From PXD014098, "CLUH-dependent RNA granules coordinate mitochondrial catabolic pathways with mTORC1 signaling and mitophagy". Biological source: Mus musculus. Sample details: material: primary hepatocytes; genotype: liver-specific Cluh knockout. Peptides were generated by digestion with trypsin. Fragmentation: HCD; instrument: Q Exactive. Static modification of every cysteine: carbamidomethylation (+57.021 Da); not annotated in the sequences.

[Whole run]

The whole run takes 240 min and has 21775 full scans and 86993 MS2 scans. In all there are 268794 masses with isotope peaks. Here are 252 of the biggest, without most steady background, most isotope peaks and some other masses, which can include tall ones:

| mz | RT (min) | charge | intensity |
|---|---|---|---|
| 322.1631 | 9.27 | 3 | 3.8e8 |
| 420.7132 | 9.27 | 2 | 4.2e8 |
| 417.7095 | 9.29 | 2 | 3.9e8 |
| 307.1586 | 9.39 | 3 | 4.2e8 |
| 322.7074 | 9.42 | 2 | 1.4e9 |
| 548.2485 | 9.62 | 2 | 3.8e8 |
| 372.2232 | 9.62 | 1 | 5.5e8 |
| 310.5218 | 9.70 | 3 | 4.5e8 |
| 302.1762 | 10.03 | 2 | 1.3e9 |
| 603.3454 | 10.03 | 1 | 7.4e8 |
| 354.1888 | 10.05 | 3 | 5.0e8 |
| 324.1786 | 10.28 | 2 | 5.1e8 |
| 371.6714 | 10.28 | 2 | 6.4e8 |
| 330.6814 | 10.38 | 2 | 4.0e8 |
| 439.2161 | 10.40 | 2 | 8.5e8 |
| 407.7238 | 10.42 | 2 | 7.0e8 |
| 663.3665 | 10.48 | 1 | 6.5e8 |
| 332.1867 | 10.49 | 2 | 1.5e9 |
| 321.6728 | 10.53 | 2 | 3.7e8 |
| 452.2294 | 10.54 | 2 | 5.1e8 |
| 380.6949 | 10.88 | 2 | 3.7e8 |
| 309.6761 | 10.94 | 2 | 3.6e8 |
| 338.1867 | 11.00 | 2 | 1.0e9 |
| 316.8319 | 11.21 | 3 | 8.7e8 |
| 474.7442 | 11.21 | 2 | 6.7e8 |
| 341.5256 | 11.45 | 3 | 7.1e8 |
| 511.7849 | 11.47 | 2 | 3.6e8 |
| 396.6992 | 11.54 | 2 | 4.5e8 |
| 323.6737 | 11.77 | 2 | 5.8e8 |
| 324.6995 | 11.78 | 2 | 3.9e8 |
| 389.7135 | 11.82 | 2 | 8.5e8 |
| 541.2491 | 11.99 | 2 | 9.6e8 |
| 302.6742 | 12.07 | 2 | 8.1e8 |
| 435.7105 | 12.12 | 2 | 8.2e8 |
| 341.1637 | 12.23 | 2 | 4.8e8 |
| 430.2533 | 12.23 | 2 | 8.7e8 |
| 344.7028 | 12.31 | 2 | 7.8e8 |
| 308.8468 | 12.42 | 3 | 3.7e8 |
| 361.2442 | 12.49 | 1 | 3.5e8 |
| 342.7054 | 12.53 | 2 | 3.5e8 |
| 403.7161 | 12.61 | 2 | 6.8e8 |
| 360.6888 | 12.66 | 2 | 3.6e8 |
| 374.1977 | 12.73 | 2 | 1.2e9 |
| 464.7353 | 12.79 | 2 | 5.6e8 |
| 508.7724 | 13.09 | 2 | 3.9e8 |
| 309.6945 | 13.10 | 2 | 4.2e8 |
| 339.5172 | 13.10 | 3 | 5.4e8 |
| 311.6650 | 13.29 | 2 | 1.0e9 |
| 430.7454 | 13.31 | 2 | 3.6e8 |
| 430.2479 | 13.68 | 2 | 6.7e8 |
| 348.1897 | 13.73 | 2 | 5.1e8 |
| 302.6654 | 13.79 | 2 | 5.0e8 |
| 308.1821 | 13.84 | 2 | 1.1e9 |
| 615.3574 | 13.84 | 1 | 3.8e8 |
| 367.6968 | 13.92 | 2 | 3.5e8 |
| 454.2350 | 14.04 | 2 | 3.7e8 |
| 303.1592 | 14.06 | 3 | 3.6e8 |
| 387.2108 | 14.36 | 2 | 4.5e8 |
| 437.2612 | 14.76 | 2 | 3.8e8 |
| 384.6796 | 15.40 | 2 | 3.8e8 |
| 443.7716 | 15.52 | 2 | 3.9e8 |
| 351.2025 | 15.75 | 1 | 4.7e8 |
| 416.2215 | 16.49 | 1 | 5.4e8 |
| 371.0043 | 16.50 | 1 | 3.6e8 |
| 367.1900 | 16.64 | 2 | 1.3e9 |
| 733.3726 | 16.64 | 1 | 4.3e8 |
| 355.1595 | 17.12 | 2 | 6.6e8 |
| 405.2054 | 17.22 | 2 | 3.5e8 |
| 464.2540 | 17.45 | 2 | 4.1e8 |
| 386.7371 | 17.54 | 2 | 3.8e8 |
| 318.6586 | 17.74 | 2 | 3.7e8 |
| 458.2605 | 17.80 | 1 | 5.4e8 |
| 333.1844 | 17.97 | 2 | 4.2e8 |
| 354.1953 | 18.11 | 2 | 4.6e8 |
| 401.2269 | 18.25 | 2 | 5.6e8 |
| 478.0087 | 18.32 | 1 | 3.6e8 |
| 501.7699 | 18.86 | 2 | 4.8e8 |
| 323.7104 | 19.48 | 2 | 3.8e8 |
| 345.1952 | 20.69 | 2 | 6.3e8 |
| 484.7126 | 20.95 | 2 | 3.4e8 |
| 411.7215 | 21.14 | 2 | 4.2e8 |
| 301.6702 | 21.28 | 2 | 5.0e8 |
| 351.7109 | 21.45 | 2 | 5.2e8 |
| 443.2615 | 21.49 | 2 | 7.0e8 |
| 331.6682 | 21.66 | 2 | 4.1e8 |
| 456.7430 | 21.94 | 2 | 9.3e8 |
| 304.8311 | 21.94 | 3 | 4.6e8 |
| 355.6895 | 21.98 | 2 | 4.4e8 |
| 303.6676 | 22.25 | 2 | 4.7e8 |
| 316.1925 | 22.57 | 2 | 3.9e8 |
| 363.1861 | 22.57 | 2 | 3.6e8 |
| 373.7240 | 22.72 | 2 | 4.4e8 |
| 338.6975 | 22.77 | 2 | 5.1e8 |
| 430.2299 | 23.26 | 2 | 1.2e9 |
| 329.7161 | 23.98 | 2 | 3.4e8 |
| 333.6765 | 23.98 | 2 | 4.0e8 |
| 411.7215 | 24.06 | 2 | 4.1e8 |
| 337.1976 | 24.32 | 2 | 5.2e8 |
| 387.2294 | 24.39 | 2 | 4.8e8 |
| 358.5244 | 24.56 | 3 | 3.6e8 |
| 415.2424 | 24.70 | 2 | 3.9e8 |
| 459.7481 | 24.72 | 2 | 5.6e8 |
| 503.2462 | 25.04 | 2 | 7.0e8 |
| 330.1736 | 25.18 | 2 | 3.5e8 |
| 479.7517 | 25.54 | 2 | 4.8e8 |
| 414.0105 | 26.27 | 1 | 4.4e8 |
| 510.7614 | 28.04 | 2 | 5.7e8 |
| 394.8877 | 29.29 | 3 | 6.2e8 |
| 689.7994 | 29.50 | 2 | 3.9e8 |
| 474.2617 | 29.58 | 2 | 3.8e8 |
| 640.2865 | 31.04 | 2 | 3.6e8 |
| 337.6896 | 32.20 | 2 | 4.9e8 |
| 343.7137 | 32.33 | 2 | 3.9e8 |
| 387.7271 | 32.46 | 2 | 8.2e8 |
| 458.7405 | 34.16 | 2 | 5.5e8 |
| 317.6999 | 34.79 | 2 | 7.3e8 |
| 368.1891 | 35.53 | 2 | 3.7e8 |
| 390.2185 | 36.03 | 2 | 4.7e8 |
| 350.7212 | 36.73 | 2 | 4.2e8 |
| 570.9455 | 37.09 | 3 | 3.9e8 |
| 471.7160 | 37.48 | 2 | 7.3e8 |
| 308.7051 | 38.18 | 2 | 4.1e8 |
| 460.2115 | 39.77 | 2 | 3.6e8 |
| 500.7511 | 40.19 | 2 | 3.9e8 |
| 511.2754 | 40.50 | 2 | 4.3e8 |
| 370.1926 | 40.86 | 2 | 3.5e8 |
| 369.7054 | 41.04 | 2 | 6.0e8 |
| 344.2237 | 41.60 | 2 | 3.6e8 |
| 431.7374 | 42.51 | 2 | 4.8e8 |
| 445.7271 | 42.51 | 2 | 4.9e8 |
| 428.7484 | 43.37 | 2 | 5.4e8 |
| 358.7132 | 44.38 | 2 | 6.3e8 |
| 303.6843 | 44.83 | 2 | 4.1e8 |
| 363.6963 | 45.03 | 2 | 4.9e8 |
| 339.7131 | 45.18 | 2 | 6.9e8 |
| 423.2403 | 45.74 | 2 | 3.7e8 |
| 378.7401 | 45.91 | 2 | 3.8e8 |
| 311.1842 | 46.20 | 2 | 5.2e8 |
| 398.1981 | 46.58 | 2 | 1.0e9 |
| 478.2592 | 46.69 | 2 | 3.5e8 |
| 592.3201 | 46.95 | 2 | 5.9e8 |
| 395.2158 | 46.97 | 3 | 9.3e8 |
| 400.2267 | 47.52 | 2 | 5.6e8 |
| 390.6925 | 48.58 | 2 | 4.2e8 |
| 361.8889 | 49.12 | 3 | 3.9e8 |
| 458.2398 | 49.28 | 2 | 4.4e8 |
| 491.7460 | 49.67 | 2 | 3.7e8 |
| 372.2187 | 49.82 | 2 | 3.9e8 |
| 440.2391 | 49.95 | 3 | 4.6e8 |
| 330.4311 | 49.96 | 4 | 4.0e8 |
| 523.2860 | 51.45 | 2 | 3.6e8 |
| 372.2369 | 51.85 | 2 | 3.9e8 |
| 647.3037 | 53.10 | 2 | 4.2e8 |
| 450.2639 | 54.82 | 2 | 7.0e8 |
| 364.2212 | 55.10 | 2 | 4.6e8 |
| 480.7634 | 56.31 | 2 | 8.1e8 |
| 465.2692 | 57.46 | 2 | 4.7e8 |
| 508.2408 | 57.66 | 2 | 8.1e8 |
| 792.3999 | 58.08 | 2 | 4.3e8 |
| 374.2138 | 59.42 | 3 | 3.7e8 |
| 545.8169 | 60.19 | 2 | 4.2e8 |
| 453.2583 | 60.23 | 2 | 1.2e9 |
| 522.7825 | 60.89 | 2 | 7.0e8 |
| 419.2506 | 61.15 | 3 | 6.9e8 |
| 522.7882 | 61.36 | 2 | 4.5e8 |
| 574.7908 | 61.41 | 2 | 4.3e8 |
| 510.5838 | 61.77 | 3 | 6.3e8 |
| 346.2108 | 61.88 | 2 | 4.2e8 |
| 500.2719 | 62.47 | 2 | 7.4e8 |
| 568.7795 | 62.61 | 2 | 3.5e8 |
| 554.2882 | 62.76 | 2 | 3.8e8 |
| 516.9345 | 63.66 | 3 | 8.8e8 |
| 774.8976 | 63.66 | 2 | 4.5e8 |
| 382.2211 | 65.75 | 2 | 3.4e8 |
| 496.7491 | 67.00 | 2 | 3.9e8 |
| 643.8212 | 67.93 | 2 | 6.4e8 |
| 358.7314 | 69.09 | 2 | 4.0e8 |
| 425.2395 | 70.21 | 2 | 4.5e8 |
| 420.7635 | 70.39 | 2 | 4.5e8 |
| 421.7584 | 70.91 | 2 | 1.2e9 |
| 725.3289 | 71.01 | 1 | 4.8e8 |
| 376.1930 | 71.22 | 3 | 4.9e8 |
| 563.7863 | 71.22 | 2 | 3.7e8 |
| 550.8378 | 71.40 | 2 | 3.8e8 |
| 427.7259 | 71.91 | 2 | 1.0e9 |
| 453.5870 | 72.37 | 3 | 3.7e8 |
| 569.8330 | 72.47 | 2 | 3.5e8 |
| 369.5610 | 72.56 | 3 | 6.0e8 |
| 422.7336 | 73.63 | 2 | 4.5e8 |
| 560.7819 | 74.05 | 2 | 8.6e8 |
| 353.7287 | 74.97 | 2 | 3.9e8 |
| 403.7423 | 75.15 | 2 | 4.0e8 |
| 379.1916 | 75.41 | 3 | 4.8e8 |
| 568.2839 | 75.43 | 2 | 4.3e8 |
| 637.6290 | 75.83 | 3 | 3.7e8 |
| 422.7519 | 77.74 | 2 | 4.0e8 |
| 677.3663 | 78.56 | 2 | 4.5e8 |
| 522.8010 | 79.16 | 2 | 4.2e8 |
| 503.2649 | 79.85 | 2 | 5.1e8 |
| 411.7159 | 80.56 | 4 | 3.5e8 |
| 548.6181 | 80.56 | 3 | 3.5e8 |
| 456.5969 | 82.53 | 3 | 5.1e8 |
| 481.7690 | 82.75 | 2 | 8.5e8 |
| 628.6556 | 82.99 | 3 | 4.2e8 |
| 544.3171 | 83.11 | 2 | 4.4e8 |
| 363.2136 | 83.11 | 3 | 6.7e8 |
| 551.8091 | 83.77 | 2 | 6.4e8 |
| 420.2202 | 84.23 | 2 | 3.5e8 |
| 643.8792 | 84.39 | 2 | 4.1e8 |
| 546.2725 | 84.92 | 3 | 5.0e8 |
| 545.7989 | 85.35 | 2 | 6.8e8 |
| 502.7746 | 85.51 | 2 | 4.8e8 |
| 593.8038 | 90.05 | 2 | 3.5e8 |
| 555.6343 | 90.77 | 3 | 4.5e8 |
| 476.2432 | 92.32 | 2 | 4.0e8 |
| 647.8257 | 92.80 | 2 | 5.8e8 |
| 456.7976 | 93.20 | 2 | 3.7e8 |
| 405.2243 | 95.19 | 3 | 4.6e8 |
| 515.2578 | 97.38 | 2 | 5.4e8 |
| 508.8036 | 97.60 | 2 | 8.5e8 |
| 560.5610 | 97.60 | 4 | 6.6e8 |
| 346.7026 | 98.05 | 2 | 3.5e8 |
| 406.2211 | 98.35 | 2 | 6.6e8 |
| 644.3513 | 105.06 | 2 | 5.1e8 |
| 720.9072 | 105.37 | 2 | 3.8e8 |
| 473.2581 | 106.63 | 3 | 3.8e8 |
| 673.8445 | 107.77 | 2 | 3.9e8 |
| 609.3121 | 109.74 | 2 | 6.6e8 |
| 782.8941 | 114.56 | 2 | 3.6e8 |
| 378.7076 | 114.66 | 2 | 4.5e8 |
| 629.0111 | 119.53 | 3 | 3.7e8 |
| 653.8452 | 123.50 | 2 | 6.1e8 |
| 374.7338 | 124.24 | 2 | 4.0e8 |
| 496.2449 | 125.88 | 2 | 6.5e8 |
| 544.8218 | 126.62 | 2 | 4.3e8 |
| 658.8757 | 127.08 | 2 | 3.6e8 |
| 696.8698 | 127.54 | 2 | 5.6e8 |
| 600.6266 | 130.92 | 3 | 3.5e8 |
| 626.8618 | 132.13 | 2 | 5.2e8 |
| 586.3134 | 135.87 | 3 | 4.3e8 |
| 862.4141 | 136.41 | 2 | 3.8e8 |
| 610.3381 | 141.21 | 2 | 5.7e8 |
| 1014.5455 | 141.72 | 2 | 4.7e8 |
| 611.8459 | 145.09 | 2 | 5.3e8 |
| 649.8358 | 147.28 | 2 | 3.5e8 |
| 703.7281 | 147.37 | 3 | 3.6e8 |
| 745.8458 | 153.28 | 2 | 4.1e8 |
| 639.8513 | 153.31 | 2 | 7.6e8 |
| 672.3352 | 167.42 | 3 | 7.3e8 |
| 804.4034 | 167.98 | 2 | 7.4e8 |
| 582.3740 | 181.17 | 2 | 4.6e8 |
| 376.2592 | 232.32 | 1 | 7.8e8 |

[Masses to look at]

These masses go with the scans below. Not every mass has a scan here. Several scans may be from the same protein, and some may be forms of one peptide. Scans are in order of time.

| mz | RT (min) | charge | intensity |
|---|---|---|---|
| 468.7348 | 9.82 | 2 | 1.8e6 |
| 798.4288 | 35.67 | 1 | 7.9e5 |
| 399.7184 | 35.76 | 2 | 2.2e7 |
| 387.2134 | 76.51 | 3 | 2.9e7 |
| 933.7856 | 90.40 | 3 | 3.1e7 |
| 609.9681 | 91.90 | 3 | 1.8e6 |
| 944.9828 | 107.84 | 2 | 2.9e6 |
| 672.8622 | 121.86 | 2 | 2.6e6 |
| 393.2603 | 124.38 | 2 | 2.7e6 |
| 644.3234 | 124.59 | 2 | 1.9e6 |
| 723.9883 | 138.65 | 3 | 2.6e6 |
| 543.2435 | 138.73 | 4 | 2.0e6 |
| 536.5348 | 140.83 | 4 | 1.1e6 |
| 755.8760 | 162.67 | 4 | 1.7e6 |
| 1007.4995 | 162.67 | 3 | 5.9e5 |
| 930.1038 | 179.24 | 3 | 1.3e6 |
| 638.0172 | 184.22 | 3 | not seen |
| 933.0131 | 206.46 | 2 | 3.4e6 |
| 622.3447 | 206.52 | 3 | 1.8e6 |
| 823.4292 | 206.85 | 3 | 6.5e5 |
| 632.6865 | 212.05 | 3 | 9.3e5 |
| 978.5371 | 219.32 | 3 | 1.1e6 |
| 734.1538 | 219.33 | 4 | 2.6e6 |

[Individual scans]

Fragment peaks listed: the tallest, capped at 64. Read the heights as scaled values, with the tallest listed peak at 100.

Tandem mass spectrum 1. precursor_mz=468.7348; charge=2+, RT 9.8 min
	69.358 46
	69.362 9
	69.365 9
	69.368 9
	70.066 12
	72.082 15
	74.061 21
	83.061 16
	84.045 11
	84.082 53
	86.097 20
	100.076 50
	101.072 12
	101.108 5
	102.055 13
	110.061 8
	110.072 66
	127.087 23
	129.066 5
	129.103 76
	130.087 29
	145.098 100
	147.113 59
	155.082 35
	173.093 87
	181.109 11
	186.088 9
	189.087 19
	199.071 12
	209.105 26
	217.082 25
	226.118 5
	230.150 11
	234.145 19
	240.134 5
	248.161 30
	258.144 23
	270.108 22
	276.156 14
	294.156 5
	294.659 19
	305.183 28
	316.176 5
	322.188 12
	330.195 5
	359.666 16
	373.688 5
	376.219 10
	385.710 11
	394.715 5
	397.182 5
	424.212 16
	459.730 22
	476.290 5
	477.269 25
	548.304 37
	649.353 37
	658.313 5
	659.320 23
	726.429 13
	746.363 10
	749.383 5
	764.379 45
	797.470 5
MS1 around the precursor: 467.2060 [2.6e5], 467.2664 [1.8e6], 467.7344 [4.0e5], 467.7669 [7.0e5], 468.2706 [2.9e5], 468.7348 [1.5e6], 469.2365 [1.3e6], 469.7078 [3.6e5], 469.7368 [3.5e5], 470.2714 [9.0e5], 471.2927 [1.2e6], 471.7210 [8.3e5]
Hits: {"ATDTATAGTK": "near certain, 99%"}
From: Zinc finger CCCH domain-containing protein 18 (Zc3h18, Q0P678)
Interpreted peaks: 147.113 y1, 248.161 y2, 305.183 y3, 376.219 y4, 477.269 y5, 548.304 y6, 649.353 y7, 764.379 y8, 173.093 b2, 129.103 y1-H2O, 130.087 y1-NH3, 230.150 y2-H2O, 316.176 y7-H2O^2+, 746.363 y8-H2O, 373.688 y8-H2O^2+, 424.212 y9-H2O^2+, 155.082 b2-H2O, 270.108 b3-H2O, 145.098 a2, 459.730 p-H2O^2+, 101.072 internal-AG-CO, 129.066 internal-AG, 189.087 internal-TD-CO, 199.071 internal-TD-H2O, 217.082 internal-TD, 74.061 imm T, 84.082 imm K-NH3, 101.108 imm K

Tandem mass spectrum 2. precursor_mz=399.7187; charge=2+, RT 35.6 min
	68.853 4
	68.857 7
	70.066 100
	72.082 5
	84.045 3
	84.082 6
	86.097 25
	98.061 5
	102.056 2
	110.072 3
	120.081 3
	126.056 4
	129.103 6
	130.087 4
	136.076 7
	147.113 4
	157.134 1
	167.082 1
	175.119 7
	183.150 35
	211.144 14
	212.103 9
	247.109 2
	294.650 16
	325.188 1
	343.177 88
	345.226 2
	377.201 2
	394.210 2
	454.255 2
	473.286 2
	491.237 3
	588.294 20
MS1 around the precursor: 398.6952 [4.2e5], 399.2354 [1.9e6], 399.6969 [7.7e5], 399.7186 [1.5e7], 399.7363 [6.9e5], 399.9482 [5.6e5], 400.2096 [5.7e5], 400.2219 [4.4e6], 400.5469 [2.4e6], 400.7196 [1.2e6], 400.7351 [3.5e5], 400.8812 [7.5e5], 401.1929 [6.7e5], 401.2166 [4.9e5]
Hits: {"LPPNAMR": "near certain, 98%"}
From: Enoyl-CoA delta isomerase 2 (Eci2, Q9WUR2)
Interpreted peaks: 175.119 y1, 377.201 y3, 491.237 y4, 588.294 y5, 294.650 y5^2+, 343.177 y6^2+, 211.144 b2, 183.150 a2, 212.103 internal-PN, 70.066 imm P, 86.097 imm L/I

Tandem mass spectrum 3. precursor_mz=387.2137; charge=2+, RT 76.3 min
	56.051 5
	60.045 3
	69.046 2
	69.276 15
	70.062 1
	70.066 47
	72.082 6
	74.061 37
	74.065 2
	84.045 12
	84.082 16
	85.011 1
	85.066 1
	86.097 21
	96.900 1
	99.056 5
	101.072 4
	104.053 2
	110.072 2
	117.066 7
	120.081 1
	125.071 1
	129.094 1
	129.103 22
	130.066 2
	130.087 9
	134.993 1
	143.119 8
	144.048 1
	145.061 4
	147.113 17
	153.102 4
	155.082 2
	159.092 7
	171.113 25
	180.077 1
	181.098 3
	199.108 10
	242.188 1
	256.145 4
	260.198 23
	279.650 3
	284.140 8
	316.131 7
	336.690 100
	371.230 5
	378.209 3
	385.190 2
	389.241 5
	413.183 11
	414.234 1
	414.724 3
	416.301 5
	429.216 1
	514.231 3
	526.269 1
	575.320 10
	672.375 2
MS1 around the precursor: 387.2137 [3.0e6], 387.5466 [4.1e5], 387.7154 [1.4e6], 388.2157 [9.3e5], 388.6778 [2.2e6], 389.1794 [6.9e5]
Hits: unidentified

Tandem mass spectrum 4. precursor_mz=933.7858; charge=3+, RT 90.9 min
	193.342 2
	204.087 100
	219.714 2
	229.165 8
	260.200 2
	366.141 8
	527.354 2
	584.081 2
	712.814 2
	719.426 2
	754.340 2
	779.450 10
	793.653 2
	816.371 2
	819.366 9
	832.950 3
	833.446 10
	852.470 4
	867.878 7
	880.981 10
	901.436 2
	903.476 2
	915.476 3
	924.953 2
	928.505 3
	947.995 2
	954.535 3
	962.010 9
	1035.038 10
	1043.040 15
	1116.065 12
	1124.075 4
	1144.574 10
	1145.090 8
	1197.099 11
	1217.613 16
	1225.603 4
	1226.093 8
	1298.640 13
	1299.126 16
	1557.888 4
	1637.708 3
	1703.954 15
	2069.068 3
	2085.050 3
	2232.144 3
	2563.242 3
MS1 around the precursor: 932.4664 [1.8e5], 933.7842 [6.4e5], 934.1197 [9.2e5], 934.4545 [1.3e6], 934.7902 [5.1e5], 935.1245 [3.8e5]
Hits: no peptide assigned

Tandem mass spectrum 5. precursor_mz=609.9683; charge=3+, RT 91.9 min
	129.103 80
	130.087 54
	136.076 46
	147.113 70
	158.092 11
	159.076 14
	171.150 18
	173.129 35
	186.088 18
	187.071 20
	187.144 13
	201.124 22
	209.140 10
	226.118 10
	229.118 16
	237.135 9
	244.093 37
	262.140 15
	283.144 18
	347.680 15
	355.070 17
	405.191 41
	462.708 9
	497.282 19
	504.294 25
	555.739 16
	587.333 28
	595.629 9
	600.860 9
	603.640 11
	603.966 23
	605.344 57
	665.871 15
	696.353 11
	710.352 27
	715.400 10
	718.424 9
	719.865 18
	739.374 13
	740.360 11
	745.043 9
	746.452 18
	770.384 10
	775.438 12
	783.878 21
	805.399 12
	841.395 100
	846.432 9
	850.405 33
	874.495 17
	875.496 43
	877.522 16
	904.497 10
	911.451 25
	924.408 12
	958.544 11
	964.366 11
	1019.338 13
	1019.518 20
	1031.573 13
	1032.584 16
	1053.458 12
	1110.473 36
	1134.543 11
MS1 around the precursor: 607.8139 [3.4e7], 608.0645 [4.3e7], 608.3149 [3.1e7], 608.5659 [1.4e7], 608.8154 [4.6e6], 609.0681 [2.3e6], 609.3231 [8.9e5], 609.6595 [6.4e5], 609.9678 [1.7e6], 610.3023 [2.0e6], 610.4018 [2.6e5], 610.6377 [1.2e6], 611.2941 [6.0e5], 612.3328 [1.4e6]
Hits: {"RFTVTIGEDDREFDK": "near certain, 99%"}
From: Zinc finger CCCH domain-containing protein 18 (Zc3h18, Q0P678)
Interpreted peaks: 147.113 y1, 262.140 y2, 347.680 y5^2+, 405.191 y6^2+, 924.408 y7, 462.708 y7^2+, 1053.458 y8, 1110.473 y9, 555.739 y9^2+, 504.294 b4, 605.344 b5, 718.424 b6, 775.438 b7, 904.497 b8, 1019.518 b9, 1134.543 b10, 710.352 b12^2+, 783.878 b13^2+, 841.395 b14^2+, 129.103 y1-H2O, 130.087 y1-NH3, 587.333 b5-H2O, 603.966 p-H2O^3+, 159.076 internal-GE-CO, 173.129 internal-TV-CO, 187.071 internal-GE, 201.124 internal-TV

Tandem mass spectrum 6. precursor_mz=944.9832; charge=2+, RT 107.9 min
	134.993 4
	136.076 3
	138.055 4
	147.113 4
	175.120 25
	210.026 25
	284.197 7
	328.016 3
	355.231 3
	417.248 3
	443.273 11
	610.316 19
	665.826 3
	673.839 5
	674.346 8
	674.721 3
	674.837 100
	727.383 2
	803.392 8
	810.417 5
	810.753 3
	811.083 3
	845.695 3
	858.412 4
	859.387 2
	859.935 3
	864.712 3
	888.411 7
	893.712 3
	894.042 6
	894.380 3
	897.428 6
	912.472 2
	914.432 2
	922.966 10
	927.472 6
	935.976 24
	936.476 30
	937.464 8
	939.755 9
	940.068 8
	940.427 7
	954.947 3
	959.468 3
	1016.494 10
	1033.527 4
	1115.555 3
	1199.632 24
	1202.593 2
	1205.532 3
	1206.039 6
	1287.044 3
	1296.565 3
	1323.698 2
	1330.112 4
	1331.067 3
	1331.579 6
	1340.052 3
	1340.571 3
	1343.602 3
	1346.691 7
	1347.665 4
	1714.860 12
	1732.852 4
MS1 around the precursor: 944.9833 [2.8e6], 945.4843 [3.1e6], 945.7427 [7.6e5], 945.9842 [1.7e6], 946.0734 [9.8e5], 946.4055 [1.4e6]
Hits: no confident match

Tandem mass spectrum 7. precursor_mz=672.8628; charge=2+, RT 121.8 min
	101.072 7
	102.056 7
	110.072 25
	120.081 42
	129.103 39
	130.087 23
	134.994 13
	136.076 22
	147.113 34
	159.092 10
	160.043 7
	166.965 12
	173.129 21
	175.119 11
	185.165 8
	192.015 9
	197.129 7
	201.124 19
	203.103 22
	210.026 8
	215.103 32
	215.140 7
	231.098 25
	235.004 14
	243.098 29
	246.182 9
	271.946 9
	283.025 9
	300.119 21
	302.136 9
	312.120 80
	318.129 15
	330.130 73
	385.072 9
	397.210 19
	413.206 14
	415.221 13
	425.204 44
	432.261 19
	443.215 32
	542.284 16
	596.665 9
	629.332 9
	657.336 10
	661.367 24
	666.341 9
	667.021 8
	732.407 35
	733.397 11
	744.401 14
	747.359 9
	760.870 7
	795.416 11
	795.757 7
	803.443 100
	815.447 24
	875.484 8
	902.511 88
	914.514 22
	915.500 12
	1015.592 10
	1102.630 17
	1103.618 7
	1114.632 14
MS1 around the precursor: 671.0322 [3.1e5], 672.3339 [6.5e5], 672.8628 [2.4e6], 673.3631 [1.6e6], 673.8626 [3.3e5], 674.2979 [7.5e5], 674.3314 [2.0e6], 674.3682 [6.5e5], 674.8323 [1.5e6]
Hits: {"TESIVT[-18.0106]ATQWVK": "very likely, 90%"}
From: Retinol dehydrogenase 16 (Rdh16, O54909)
Interpreted peaks: 147.113 y1, 246.182 y2, 432.261 y3, 661.367 y5, 732.407 y6, 815.447 y7, 914.514 y8, 1114.632 y10, 231.098 b2, 318.129 b3, 129.103 y1-H2O, 130.087 y1-NH3, 300.119 b3-H2O, 413.206 b4-H2O, 666.341 b7-H2O, 203.103 a2, 101.072 imm Q, 102.056 imm E, 159.092 imm W

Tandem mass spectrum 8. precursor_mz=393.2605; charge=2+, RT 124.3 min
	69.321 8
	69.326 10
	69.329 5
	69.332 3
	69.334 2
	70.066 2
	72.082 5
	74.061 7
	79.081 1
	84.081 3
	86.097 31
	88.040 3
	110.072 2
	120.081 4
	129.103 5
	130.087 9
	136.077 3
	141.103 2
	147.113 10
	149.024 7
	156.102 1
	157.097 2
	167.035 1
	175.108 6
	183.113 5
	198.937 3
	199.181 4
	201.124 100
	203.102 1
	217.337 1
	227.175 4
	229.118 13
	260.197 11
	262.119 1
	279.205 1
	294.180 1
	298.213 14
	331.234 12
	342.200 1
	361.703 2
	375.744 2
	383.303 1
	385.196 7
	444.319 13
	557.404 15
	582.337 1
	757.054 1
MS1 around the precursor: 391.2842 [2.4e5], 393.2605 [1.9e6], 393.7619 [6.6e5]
Hits: {"DIILALK": "likely, 75%", "anything else": "long shot, 25%"}
From: Enoyl-CoA delta isomerase 2 (Eci2, Q9WUR2), if the peptide is right
Interpreted peaks: 147.113 y1, 260.197 y2, 331.234 y3, 444.319 y4, 557.404 y5, 279.205 y5^2+, 229.118 b2, 342.200 b3, 129.103 y1-H2O, 130.087 y1-NH3, 88.040 a1, 201.124 a2, 199.181 internal-II-CO, 227.175 internal-II, 298.213 internal-ILA, 84.081 imm K-NH3, 86.097 imm L/I

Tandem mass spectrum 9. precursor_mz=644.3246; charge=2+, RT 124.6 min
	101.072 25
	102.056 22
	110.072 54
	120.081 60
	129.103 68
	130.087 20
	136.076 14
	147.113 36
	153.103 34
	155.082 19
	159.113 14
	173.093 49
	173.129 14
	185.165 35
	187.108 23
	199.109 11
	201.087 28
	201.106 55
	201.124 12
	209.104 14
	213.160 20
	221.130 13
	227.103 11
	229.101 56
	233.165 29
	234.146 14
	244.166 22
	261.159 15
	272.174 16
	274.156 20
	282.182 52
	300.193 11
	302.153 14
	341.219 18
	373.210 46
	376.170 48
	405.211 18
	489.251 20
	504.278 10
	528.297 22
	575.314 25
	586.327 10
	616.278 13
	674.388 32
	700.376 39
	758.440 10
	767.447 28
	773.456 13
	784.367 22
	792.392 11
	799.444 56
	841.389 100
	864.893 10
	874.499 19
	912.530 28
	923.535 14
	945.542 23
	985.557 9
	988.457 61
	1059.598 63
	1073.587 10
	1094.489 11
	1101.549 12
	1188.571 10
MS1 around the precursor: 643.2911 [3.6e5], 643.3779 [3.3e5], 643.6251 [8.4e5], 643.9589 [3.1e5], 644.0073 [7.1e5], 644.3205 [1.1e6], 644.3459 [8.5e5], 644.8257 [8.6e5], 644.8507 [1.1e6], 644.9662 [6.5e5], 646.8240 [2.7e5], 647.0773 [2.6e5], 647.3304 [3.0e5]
Hits: {"VSLFGGGYCISK": "near certain, 99%"}
From: Retinol dehydrogenase 16 (Rdh16, O54909)
Interpreted peaks: 147.113 y1, 234.146 y2, 784.367 y7, 841.389 y8, 988.457 y9, 1101.549 y10, 1188.571 y11, 187.108 b2, 300.193 b3, 504.278 b5, 129.103 y1-H2O, 130.087 y1-NH3, 489.251 y4-H2O, 282.182 b3-H2O, 159.113 a2, 405.211 internal-SLFG, 120.081 imm F, 136.076 imm Y
Probable co-eluting peptide: PMFIVNTNVPR (2+, m/z 644.35): 229.101 b2, 272.174 y2, 376.170 b3, 586.327 y5, 700.376 y6, 799.444 y7, 912.530 y8, 1059.598 y9

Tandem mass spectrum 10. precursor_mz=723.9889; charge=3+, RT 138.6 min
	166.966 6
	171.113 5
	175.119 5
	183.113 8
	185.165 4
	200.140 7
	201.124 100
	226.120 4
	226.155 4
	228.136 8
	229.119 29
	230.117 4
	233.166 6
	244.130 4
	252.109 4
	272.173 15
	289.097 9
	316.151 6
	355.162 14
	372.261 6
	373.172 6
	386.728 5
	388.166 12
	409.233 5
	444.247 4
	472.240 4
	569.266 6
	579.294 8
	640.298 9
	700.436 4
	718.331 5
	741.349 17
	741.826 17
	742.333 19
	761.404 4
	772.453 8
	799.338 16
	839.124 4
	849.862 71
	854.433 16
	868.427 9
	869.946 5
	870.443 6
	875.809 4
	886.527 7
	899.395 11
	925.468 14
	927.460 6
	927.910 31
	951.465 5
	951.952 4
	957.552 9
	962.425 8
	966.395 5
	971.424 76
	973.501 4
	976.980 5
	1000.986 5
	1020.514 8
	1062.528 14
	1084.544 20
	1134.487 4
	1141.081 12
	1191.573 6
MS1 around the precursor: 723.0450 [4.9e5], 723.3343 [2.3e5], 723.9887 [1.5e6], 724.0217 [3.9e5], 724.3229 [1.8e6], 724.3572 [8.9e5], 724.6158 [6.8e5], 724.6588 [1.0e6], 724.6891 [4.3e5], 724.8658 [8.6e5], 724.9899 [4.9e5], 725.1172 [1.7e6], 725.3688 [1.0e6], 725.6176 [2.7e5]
Hits: {"DLSGVTDCMEHALTACHPR": "near certain, 99%"}
From: Retinol dehydrogenase 16 (Rdh16, O54909)
Interpreted peaks: 175.119 y1, 272.173 y2, 409.233 y3, 569.266 y4, 640.298 y5, 741.349 y6, 854.433 y7, 925.468 y8, 1062.528 y9, 1191.573 y10, 741.826 y12^2+, 799.338 y13^2+, 849.862 y14^2+, 899.395 y15^2+, 927.910 y16^2+, 971.424 y17^2+, 229.119 b2, 316.151 b3, 373.172 b4, 472.240 b5, 962.425 y17-H2O^2+, 355.162 b4-H2O, 201.124 a2, 444.247 a5, 226.120 internal-SGV-H2O, 244.130 internal-SGV, 742.333 y12^2+ isotope

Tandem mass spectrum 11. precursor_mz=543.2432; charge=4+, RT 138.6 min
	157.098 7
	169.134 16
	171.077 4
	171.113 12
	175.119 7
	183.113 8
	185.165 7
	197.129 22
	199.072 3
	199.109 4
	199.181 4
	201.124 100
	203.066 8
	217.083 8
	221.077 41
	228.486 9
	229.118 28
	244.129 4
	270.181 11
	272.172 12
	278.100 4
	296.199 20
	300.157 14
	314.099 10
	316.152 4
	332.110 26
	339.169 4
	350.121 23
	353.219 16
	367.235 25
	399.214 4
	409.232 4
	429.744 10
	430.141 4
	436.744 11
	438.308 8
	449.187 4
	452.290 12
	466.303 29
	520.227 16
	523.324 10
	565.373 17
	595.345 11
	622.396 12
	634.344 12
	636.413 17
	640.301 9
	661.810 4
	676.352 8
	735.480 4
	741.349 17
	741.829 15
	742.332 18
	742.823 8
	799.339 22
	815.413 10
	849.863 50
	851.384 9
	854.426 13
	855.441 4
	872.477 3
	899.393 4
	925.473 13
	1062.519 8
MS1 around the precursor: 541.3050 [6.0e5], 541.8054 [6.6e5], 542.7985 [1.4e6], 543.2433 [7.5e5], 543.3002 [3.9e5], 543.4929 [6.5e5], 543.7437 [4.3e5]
Same neutral mass as scan 10, at another charge and at about the same time. The peaks in common include that scan's y6, y7, y8, y9, y12^2+, y13^2+, y14^2+ and y15^2+.
Hits: {"DLSGVTDCMEHALTACHPR": "near certain, 99%"}
From: Retinol dehydrogenase 16 (Rdh16, O54909)
Interpreted peaks: 175.119 y1, 272.172 y2, 409.232 y3, 640.301 y5, 741.349 y6, 854.426 y7, 925.473 y8, 1062.519 y9, 661.810 y11^2+, 741.829 y12^2+, 799.339 y13^2+, 849.863 y14^2+, 899.393 y15^2+, 229.118 b2, 316.152 b3, 201.124 a2, 244.129 internal-SGV, 742.332 y12^2+ isotope

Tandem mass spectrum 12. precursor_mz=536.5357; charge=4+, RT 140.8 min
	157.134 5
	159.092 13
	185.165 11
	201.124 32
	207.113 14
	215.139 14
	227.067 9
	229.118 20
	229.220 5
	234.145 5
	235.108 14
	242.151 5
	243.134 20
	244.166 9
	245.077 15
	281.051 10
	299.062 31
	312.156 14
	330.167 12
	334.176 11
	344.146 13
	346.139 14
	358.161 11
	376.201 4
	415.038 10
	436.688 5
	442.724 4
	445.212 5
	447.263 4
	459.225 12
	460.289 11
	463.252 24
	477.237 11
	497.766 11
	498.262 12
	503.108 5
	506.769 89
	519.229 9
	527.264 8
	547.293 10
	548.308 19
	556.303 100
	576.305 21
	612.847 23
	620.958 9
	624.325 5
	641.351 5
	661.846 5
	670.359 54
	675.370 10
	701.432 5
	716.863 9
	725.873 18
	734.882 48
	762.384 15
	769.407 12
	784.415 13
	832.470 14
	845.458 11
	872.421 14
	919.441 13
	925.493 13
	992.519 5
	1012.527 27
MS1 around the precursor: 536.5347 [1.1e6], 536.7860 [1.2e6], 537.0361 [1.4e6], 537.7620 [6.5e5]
Hits: {"IESFVVEDIVSGVQNRHSK": "near certain, 99%"}
From: Antiviral innate immune response receptor RIG-I (Rigi, Q6Q899)
Interpreted peaks: 234.145 y2, 641.351 y5, 769.407 y6, 925.493 y8, 463.252 y8^2+, 1012.527 y9, 506.769 y9^2+, 556.303 y10^2+, 612.847 y11^2+, 670.359 y12^2+, 734.882 y13^2+, 784.415 y14^2+, 243.134 b2, 330.167 b3, 477.237 b4, 576.305 b5, 675.370 b6, 919.441 b8, 624.325 y5-NH3, 376.201 y6-H2O^2+, 497.766 y9-H2O^2+, 547.293 y10-H2O^2+, 661.846 y12-NH3^2+, 725.873 y13-H2O^2+, 312.156 b3-H2O, 459.225 b4-H2O, 215.139 a2, 548.308 a5, 201.124 internal-VE-CO, 207.113 internal-SF-CO, 227.067 internal-ED-H2O, 229.118 internal-VE, 235.108 internal-SF, 245.077 internal-ED, 334.176 internal-SFV, 344.146 internal-VED, 358.161 internal-EDI

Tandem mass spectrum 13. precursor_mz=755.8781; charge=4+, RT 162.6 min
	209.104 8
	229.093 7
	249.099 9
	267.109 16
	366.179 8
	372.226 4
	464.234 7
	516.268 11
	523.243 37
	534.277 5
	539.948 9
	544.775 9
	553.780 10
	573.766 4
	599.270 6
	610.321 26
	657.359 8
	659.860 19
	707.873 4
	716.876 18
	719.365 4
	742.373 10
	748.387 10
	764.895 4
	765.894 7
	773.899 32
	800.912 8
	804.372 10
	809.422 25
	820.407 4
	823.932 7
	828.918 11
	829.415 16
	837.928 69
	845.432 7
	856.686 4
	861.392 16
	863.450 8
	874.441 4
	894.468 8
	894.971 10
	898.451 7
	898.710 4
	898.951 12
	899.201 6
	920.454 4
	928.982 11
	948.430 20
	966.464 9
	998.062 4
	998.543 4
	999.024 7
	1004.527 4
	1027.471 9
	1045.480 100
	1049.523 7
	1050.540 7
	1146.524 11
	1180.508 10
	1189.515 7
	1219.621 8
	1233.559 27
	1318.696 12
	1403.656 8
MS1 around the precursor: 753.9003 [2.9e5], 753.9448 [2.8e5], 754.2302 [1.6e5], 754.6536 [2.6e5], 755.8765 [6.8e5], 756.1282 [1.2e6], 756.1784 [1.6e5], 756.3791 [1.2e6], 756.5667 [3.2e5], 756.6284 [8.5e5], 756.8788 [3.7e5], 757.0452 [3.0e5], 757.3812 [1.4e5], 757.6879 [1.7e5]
Hits: {"EHVGNRGLWGLVNNAGISTPSGPNEWMK": "near certain, 99%"}
From: Retinol dehydrogenase 16 (Rdh16, O54909)
Interpreted peaks: 464.234 y3, 804.372 y6, 861.392 y7, 948.430 y8, 1045.480 y9, 523.243 y9^2+, 1146.524 y10, 573.766 y10^2+, 1233.559 y11, 1403.656 y13, 267.109 b2, 366.179 b3, 863.450 b8, 1049.523 b9, 553.780 b10^2+, 610.321 b11^2+, 1318.696 b12, 659.860 b12^2+, 716.876 b13^2+, 773.899 b14^2+, 516.268 b14^3+, 809.422 b15^2+, 539.948 b15^3+, 837.928 b16^2+, 894.468 b17^2+, 1027.471 y9-H2O, 249.099 b2-H2O, 845.432 b8-H2O, 544.775 b10-H2O^2+, 707.873 b13-H2O^2+, 764.895 b14-H2O^2+, 800.912 b15-NH3^2+, 828.918 b16-H2O^2+, 829.415 b16-NH3^2+, 928.982 b18-H2O^2+, 229.093 internal-NN, 894.971 b17^2+ isotope

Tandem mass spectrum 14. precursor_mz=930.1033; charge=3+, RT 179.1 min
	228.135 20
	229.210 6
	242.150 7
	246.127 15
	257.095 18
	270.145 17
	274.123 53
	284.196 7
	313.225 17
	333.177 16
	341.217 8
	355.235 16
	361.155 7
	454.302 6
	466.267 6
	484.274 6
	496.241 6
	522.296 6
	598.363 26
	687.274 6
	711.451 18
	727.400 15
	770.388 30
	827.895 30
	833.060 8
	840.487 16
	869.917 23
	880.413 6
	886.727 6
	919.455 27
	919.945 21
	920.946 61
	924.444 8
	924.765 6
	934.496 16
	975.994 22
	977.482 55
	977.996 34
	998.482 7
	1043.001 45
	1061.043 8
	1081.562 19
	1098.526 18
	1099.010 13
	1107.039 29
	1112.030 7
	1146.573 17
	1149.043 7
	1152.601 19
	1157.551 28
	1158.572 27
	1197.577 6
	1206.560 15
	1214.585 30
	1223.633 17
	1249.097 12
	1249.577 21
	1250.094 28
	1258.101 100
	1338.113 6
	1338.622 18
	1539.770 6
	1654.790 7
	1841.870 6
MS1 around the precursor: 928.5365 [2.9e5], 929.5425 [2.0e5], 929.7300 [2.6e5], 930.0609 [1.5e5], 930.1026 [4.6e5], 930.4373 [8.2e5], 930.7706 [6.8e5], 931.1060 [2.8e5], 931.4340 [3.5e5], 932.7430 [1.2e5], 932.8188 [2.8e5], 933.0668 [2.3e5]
Hits: {"LCSNTQMLWDQTSSEIREIYGEK": "near certain, 99%"}
From: Retinol dehydrogenase 16 (Rdh16, O54909)
Interpreted peaks: 333.177 y3, 496.241 y4, 1223.633 y10, 1539.770 y13, 770.388 y13^2+, 1654.790 y14, 827.895 y14^2+, 920.946 y15^2+, 977.482 y16^2+, 1043.001 y17^2+, 1107.039 y18^2+, 1157.551 y19^2+, 1214.585 y20^2+, 1258.101 y21^2+, 1338.113 y22^2+, 274.123 b2, 361.155 b3, 1098.526 y18-NH3^2+, 1149.043 y19-NH3^2+, 1249.097 y21-H2O^2+, 1249.577 y21-NH3^2+, 687.274 b6-NH3, 246.127 a2, 924.444 p-NH3^3+, 1338.622 y22^2+ isotope

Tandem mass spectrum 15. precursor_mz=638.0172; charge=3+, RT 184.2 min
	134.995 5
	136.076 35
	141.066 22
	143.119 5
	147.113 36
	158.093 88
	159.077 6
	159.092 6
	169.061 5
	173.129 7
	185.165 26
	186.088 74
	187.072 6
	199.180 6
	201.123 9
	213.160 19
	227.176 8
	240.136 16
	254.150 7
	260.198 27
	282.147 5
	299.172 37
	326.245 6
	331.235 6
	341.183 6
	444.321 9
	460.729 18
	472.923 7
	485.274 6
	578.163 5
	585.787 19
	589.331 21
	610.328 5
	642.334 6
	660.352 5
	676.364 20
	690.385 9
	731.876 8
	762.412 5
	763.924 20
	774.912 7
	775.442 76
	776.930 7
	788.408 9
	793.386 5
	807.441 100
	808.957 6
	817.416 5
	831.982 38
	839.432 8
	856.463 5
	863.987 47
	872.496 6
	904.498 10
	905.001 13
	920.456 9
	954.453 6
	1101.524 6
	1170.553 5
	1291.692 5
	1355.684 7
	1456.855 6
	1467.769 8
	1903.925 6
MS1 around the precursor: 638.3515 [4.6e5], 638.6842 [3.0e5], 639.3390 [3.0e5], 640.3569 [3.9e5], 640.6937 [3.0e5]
Hits: {"NAISFQM[+15.9949]YRDIILALK": "near certain, 99%"}
From: Enoyl-CoA delta isomerase 2 (Eci2, Q9WUR2)
Interpreted peaks: 147.113 y1, 260.198 y2, 331.235 y3, 444.321 y4, 690.385 y11^2+, 763.924 y12^2+, 807.441 y13^2+, 863.987 y14^2+, 186.088 b2, 299.172 b3, 775.442 y13-CH4SO^2+, 831.982 y14-CH4SO^2+, 169.061 b2-NH3, 282.147 b3-NH3, 158.093 a2, 173.129 internal-IS-CO, 199.180 internal-II-CO, 201.123 internal-IS, 227.176 internal-II, 136.076 imm Y

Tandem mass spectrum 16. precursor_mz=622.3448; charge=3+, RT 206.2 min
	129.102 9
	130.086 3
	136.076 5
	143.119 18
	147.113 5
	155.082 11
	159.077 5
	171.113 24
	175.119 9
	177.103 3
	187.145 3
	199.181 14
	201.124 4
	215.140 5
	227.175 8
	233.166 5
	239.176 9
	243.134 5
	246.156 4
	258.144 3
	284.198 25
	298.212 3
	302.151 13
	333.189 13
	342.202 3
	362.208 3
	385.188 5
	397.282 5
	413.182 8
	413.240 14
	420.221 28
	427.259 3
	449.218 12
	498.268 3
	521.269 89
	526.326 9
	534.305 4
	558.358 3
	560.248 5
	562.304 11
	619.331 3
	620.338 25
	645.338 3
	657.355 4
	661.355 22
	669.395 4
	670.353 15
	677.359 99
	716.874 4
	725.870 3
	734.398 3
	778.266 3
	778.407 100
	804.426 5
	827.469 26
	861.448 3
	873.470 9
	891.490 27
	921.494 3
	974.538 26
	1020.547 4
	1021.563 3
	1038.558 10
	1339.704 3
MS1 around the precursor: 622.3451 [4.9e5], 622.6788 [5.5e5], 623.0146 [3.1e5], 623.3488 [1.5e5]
Hits: {"VAIIEPGFFLTGVTSSAR": "near certain, 99%"}
From: Retinol dehydrogenase 16 (Rdh16, O54909)
Interpreted peaks: 175.119 y1, 246.156 y2, 333.189 y3, 420.221 y4, 521.269 y5, 620.338 y6, 677.359 y7, 778.407 y8, 891.490 y9, 1038.558 y10, 1339.704 y13, 670.353 y13^2+, 171.113 b2, 284.198 b3, 397.282 b4, 526.326 b5, 827.469 b8, 974.538 b9, 1020.547 y10-H2O, 661.355 y13-H2O^2+, 725.870 y14-H2O^2+, 143.119 a2, 155.082 internal-PG, 159.077 internal-TG, 187.145 internal-LT-CO, 199.181 internal-II-CO, 201.124 internal-VT, 215.140 internal-LT, 227.175 internal-II, 243.134 internal-IE, 258.144 internal-TGV, 298.212 internal-AII, 302.151 internal-PGF, 362.208 internal-FLT, 427.259 internal-AIIE, 449.218 internal-PGFF, 562.304 internal-PGFFL

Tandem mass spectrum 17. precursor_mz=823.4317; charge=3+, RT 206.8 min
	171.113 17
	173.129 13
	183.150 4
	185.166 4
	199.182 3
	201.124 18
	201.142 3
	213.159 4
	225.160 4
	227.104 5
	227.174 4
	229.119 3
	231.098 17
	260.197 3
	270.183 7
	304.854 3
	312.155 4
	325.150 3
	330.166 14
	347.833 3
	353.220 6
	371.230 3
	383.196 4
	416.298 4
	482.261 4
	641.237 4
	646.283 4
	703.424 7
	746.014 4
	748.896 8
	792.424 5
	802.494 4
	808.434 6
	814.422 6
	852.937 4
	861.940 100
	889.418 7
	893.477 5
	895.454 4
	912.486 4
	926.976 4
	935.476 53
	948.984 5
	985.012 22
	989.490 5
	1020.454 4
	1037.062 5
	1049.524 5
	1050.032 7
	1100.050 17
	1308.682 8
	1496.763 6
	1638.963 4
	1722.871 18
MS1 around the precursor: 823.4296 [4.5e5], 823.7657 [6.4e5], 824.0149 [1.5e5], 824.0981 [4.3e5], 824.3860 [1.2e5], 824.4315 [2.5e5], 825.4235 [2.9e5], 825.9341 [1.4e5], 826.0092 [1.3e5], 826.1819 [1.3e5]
Hits: {"GLVTEVFPESTFETEVWTRLK": "near certain, 99%"}
From: Enoyl-CoA delta isomerase 2 (Eci2, Q9WUR2) (or a close relative)
Interpreted peaks: 260.197 y2, 416.298 y3, 703.424 y5, 802.494 y6, 1308.682 y10, 1496.763 y12, 748.896 y12^2+, 1722.871 y14, 861.940 y14^2+, 935.476 y15^2+, 985.012 y16^2+, 1049.524 y17^2+, 1100.050 y18^2+, 171.113 b2, 270.183 b3, 371.230 b4, 852.937 y14-H2O^2+, 926.976 y15-NH3^2+, 353.220 b4-H2O, 482.261 b5-H2O, 173.129 internal-VT-CO, 185.166 internal-LV-CO, 201.124 internal-VT, 213.159 internal-LV, 227.104 internal-PE, 229.119 internal-EV, 231.098 internal-TE, 312.155 internal-VTE-H2O, 330.166 internal-VTE, 1050.032 y17^2+ isotope

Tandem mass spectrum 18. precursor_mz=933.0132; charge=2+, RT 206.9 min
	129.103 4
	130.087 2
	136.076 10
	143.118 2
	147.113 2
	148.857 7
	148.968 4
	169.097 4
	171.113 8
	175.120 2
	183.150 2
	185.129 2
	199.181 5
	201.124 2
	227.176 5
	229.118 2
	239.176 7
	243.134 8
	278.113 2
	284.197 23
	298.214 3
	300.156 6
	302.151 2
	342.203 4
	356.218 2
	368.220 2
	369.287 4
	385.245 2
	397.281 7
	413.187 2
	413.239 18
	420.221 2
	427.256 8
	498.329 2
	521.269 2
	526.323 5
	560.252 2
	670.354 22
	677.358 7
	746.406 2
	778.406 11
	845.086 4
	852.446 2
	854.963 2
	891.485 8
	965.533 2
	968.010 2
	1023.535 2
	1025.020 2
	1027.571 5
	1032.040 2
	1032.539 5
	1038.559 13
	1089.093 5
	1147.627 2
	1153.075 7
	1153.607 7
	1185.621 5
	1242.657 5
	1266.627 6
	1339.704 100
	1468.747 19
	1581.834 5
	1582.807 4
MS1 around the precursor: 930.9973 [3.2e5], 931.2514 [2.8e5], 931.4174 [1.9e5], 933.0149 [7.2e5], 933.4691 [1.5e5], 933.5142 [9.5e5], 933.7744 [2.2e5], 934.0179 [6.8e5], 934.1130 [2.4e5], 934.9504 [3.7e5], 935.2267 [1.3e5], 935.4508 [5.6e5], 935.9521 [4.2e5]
The same neutral mass as scan 16, in a different charge state. Shared peaks include scan 16's y4, y5, y7, y8, y9, y10, y13 and y13^2+.
Hits: {"VAIIEPGFFLTGVTSSAR": "near certain, 99%"}
From: Retinol dehydrogenase 16 (Rdh16, O54909)
Interpreted peaks: 175.120 y1, 420.221 y4, 521.269 y5, 677.358 y7, 778.406 y8, 891.485 y9, 1038.559 y10, 1185.621 y11, 1242.657 y12, 1339.704 y13, 670.354 y13^2+, 1468.747 y14, 1581.834 y15, 171.113 b2, 284.197 b3, 397.281 b4, 526.323 b5, 143.118 a2, 369.287 a4, 498.329 a5, 185.129 internal-AI, 199.181 internal-II-CO, 201.124 internal-VT, 227.176 internal-II, 243.134 internal-IE, 298.214 internal-AII, 302.151 internal-PGF, 356.218 internal-IIE, 427.256 internal-AIIE

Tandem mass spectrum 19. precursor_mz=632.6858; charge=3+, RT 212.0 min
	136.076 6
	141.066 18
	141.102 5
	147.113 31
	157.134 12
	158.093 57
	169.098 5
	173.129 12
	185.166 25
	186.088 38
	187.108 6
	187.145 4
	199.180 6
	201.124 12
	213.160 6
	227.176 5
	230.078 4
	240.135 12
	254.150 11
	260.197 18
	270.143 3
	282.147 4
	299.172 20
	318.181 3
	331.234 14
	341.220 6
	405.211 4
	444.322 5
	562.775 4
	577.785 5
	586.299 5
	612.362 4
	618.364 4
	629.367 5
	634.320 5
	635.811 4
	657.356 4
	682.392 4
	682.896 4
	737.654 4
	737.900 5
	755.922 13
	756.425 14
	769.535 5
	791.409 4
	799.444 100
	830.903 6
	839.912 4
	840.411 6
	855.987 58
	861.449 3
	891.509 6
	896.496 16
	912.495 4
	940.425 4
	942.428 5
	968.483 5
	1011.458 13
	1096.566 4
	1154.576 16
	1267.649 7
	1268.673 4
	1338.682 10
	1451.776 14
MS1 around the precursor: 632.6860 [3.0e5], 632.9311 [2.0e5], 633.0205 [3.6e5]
Against scan 15, the neutral mass is about 15.99 Da lighter. Shared peaks include that scan's b2, b3, y1, y2, y3 and y4. Moved by the same mass, divided by the ion's charge: scan 15's y11^2+ to 682.392, y12^2+ to 755.922, y13^2+ to 799.444, y14^2+ to 855.987.
Hits: {"NAISFQMYRDIILALK": "near certain, 99%"}
From: Enoyl-CoA delta isomerase 2 (Eci2, Q9WUR2)
Interpreted peaks: 147.113 y1, 260.197 y2, 331.234 y3, 444.322 y4, 618.364 y10^2+, 682.392 y11^2+, 755.922 y12^2+, 799.444 y13^2+, 855.987 y14^2+, 891.509 y15^2+, 186.088 b2, 299.172 b3, 282.147 b3-NH3, 158.093 a2, 173.129 internal-IS-CO, 199.180 internal-II-CO, 201.124 internal-IS, 227.176 internal-II, 136.076 imm Y, 682.896 y11^2+ isotope, 756.425 y12^2+ isotope

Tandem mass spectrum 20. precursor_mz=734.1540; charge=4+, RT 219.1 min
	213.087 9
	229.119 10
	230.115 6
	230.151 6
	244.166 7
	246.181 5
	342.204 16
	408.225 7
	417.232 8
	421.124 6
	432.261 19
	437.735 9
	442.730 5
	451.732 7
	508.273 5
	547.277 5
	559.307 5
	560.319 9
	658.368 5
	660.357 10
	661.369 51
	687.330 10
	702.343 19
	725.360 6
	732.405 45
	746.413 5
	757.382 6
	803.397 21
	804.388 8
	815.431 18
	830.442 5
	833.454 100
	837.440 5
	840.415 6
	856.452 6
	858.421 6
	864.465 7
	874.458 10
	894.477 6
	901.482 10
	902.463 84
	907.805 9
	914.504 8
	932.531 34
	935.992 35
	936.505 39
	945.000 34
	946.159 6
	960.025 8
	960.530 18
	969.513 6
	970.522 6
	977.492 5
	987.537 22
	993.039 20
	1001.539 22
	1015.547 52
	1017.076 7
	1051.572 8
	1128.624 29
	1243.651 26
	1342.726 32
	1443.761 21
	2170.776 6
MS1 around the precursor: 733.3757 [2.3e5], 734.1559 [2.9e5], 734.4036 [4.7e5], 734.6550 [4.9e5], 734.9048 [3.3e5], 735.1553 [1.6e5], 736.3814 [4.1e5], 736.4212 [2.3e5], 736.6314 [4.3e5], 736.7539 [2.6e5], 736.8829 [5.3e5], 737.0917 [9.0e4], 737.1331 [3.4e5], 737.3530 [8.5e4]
Compared with scan 7, this peptide measures about 1588.88 Da heavier. Recurring here: scan 7's y2, y3, y5 and y6.
Hits: {"TSDRLETVILDVTKTESIVTATQWVK": "near certain, 99%"}
From: Retinol dehydrogenase 16 (Rdh16, O54909)
Interpreted peaks: 246.181 y2, 432.261 y3, 560.319 y4, 661.369 y5, 732.405 y6, 833.454 y7, 417.232 y7^2+, 932.531 y8, 960.025 y17^2+, 702.343 b6, 803.397 b7, 902.463 b8, 451.732 b8^2+, 1015.547 b9, 508.273 b9^2+, 1128.624 b10, 1243.651 b11, 1342.726 b12, 1443.761 b13, 901.482 b16^2+, 945.000 b17^2+, 1001.539 b18^2+, 815.431 y7-H2O, 408.225 y7-H2O^2+, 914.504 y8-H2O, 894.477 y16-H2O^2+, 442.730 b8-H2O^2+, 935.992 b17-H2O^2+, 993.039 b18-NH3^2+, 874.458 a8, 229.119 internal-LD, 230.115 internal-TQ, 230.151 internal-TK, 342.204 internal-ILD, 960.530 y17^2+ isotope

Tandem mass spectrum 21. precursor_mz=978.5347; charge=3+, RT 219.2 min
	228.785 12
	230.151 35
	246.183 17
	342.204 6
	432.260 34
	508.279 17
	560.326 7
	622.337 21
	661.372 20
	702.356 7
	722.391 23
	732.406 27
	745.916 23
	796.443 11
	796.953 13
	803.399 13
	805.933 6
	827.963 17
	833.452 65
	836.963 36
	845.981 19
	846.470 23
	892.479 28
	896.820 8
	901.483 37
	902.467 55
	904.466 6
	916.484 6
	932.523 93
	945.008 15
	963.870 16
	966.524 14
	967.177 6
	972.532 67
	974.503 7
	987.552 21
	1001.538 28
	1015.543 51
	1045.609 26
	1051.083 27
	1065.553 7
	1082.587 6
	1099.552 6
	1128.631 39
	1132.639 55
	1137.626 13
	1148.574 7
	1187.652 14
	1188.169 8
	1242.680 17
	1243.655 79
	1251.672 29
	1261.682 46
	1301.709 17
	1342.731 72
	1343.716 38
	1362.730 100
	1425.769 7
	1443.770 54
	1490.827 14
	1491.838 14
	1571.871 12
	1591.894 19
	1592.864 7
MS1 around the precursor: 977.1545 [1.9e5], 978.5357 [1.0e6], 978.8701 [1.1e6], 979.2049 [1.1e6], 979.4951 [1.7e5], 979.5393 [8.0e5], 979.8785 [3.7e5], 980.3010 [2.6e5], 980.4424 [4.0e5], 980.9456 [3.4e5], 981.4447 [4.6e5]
The same neutral mass as scan 20, in a different charge state and at about the same time. Shared peaks include scan 20's b18^2+, y2, y3, y4, y5, y6, y7 and y8.
Hits: {"TSDRLETVILDVTKTESIVTATQWVK": "near certain, 99%"}
From: Retinol dehydrogenase 16 (Rdh16, O54909)
Interpreted peaks: 246.183 y2, 432.260 y3, 560.326 y4, 661.372 y5, 732.406 y6, 833.452 y7, 932.523 y8, 1045.609 y9, 1132.639 y10, 1261.682 y11, 1362.730 y12, 1490.827 y13, 745.916 y13^2+, 1591.894 y14, 796.443 y14^2+, 845.981 y15^2+, 803.399 b7, 902.467 b8, 1015.543 b9, 508.279 b9^2+, 1128.631 b10, 1243.655 b11, 622.337 b11^2+, 1342.731 b12, 1443.770 b13, 722.391 b13^2+, 1571.871 b14, 836.963 b15^2+, 901.483 b16^2+, 945.008 b17^2+, 1001.538 b18^2+, 1051.083 b19^2+, 1187.652 b22^2+, 1251.672 b23^2+, 1425.769 b13-H2O, 827.963 b15-H2O^2+, 892.479 b16-H2O^2+, 1242.680 b23-H2O^2+, 987.552 a9, 972.532 p-H2O^3+, 230.151 internal-TK, 342.204 internal-ILD, 1491.838 y13 isotope

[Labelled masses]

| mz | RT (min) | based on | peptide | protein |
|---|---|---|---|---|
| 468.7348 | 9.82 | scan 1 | ATDTATAGTK | Zc3h18 |
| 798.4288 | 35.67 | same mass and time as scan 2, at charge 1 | LPPNAMR | Eci2 |
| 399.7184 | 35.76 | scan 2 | LPPNAMR | Eci2 |
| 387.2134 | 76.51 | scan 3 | unlabelled | - |
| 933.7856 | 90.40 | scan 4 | unlabelled | - |
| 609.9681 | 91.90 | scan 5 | RFTVTIGEDDREFDK | Zc3h18 |
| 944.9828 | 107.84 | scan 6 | unlabelled | - |
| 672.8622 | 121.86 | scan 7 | TESIVT[-18.0106]ATQWVK | Rdh16 |
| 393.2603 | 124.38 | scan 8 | DIILALK (uncertain) | Eci2, if the peptide is right |
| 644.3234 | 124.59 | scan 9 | VSLFGGGYCISK | Rdh16 |
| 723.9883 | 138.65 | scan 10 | DLSGVTDCMEHALTACHPR | Rdh16 |
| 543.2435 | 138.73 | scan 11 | DLSGVTDCMEHALTACHPR | Rdh16 |
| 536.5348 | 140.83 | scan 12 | IESFVVEDIVSGVQNRHSK | Rigi |
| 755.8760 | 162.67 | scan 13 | EHVGNRGLWGLVNNAGISTPSGPNEWMK | Rdh16 |
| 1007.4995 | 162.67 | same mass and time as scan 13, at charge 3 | EHVGNRGLWGLVNNAGISTPSGPNEWMK | Rdh16 |
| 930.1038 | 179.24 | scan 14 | LCSNTQMLWDQTSSEIREIYGEK | Rdh16 |
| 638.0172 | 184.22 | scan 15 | NAISFQM[+15.9949]YRDIILALK | Eci2 |
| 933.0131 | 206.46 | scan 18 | VAIIEPGFFLTGVTSSAR | Rdh16 |
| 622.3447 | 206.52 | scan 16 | VAIIEPGFFLTGVTSSAR | Rdh16 |
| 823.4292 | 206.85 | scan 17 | GLVTEVFPESTFETEVWTRLK | Eci2 (or a close relative) |
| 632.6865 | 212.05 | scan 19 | NAISFQMYRDIILALK | Eci2 |
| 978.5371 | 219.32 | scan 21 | TSDRLETVILDVTKTESIVTATQWVK | Rdh16 |
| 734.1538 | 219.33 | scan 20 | TSDRLETVILDVTKTESIVTATQWVK | Rdh16 |

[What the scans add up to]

- Scans 1 and 5: 2 peptides of Zinc finger CCCH domain-containing protein 18 (Zc3h18, Q0P678). These scans cover residues 325-339 and 904-913 of its 948 residues.
- Scans 2, 15, 17 and 19: 3 peptides of Enoyl-CoA delta isomerase 2 (Eci2, Q9WUR2). These scans cover residues 160-175, 312-332 and 337-343 of its 391 residues. 1 of the peptides could also come from a close relative. Scan 8 may belong here too.
- Scans 7, 9, 10, 11, 13, 14, 16, 18, 20 and 21: 7 peptides of Retinol dehydrogenase 16 (Rdh16, O54909). These scans cover residues 73-126, 169-180, 201-241 and 260-278 of its 317 residues.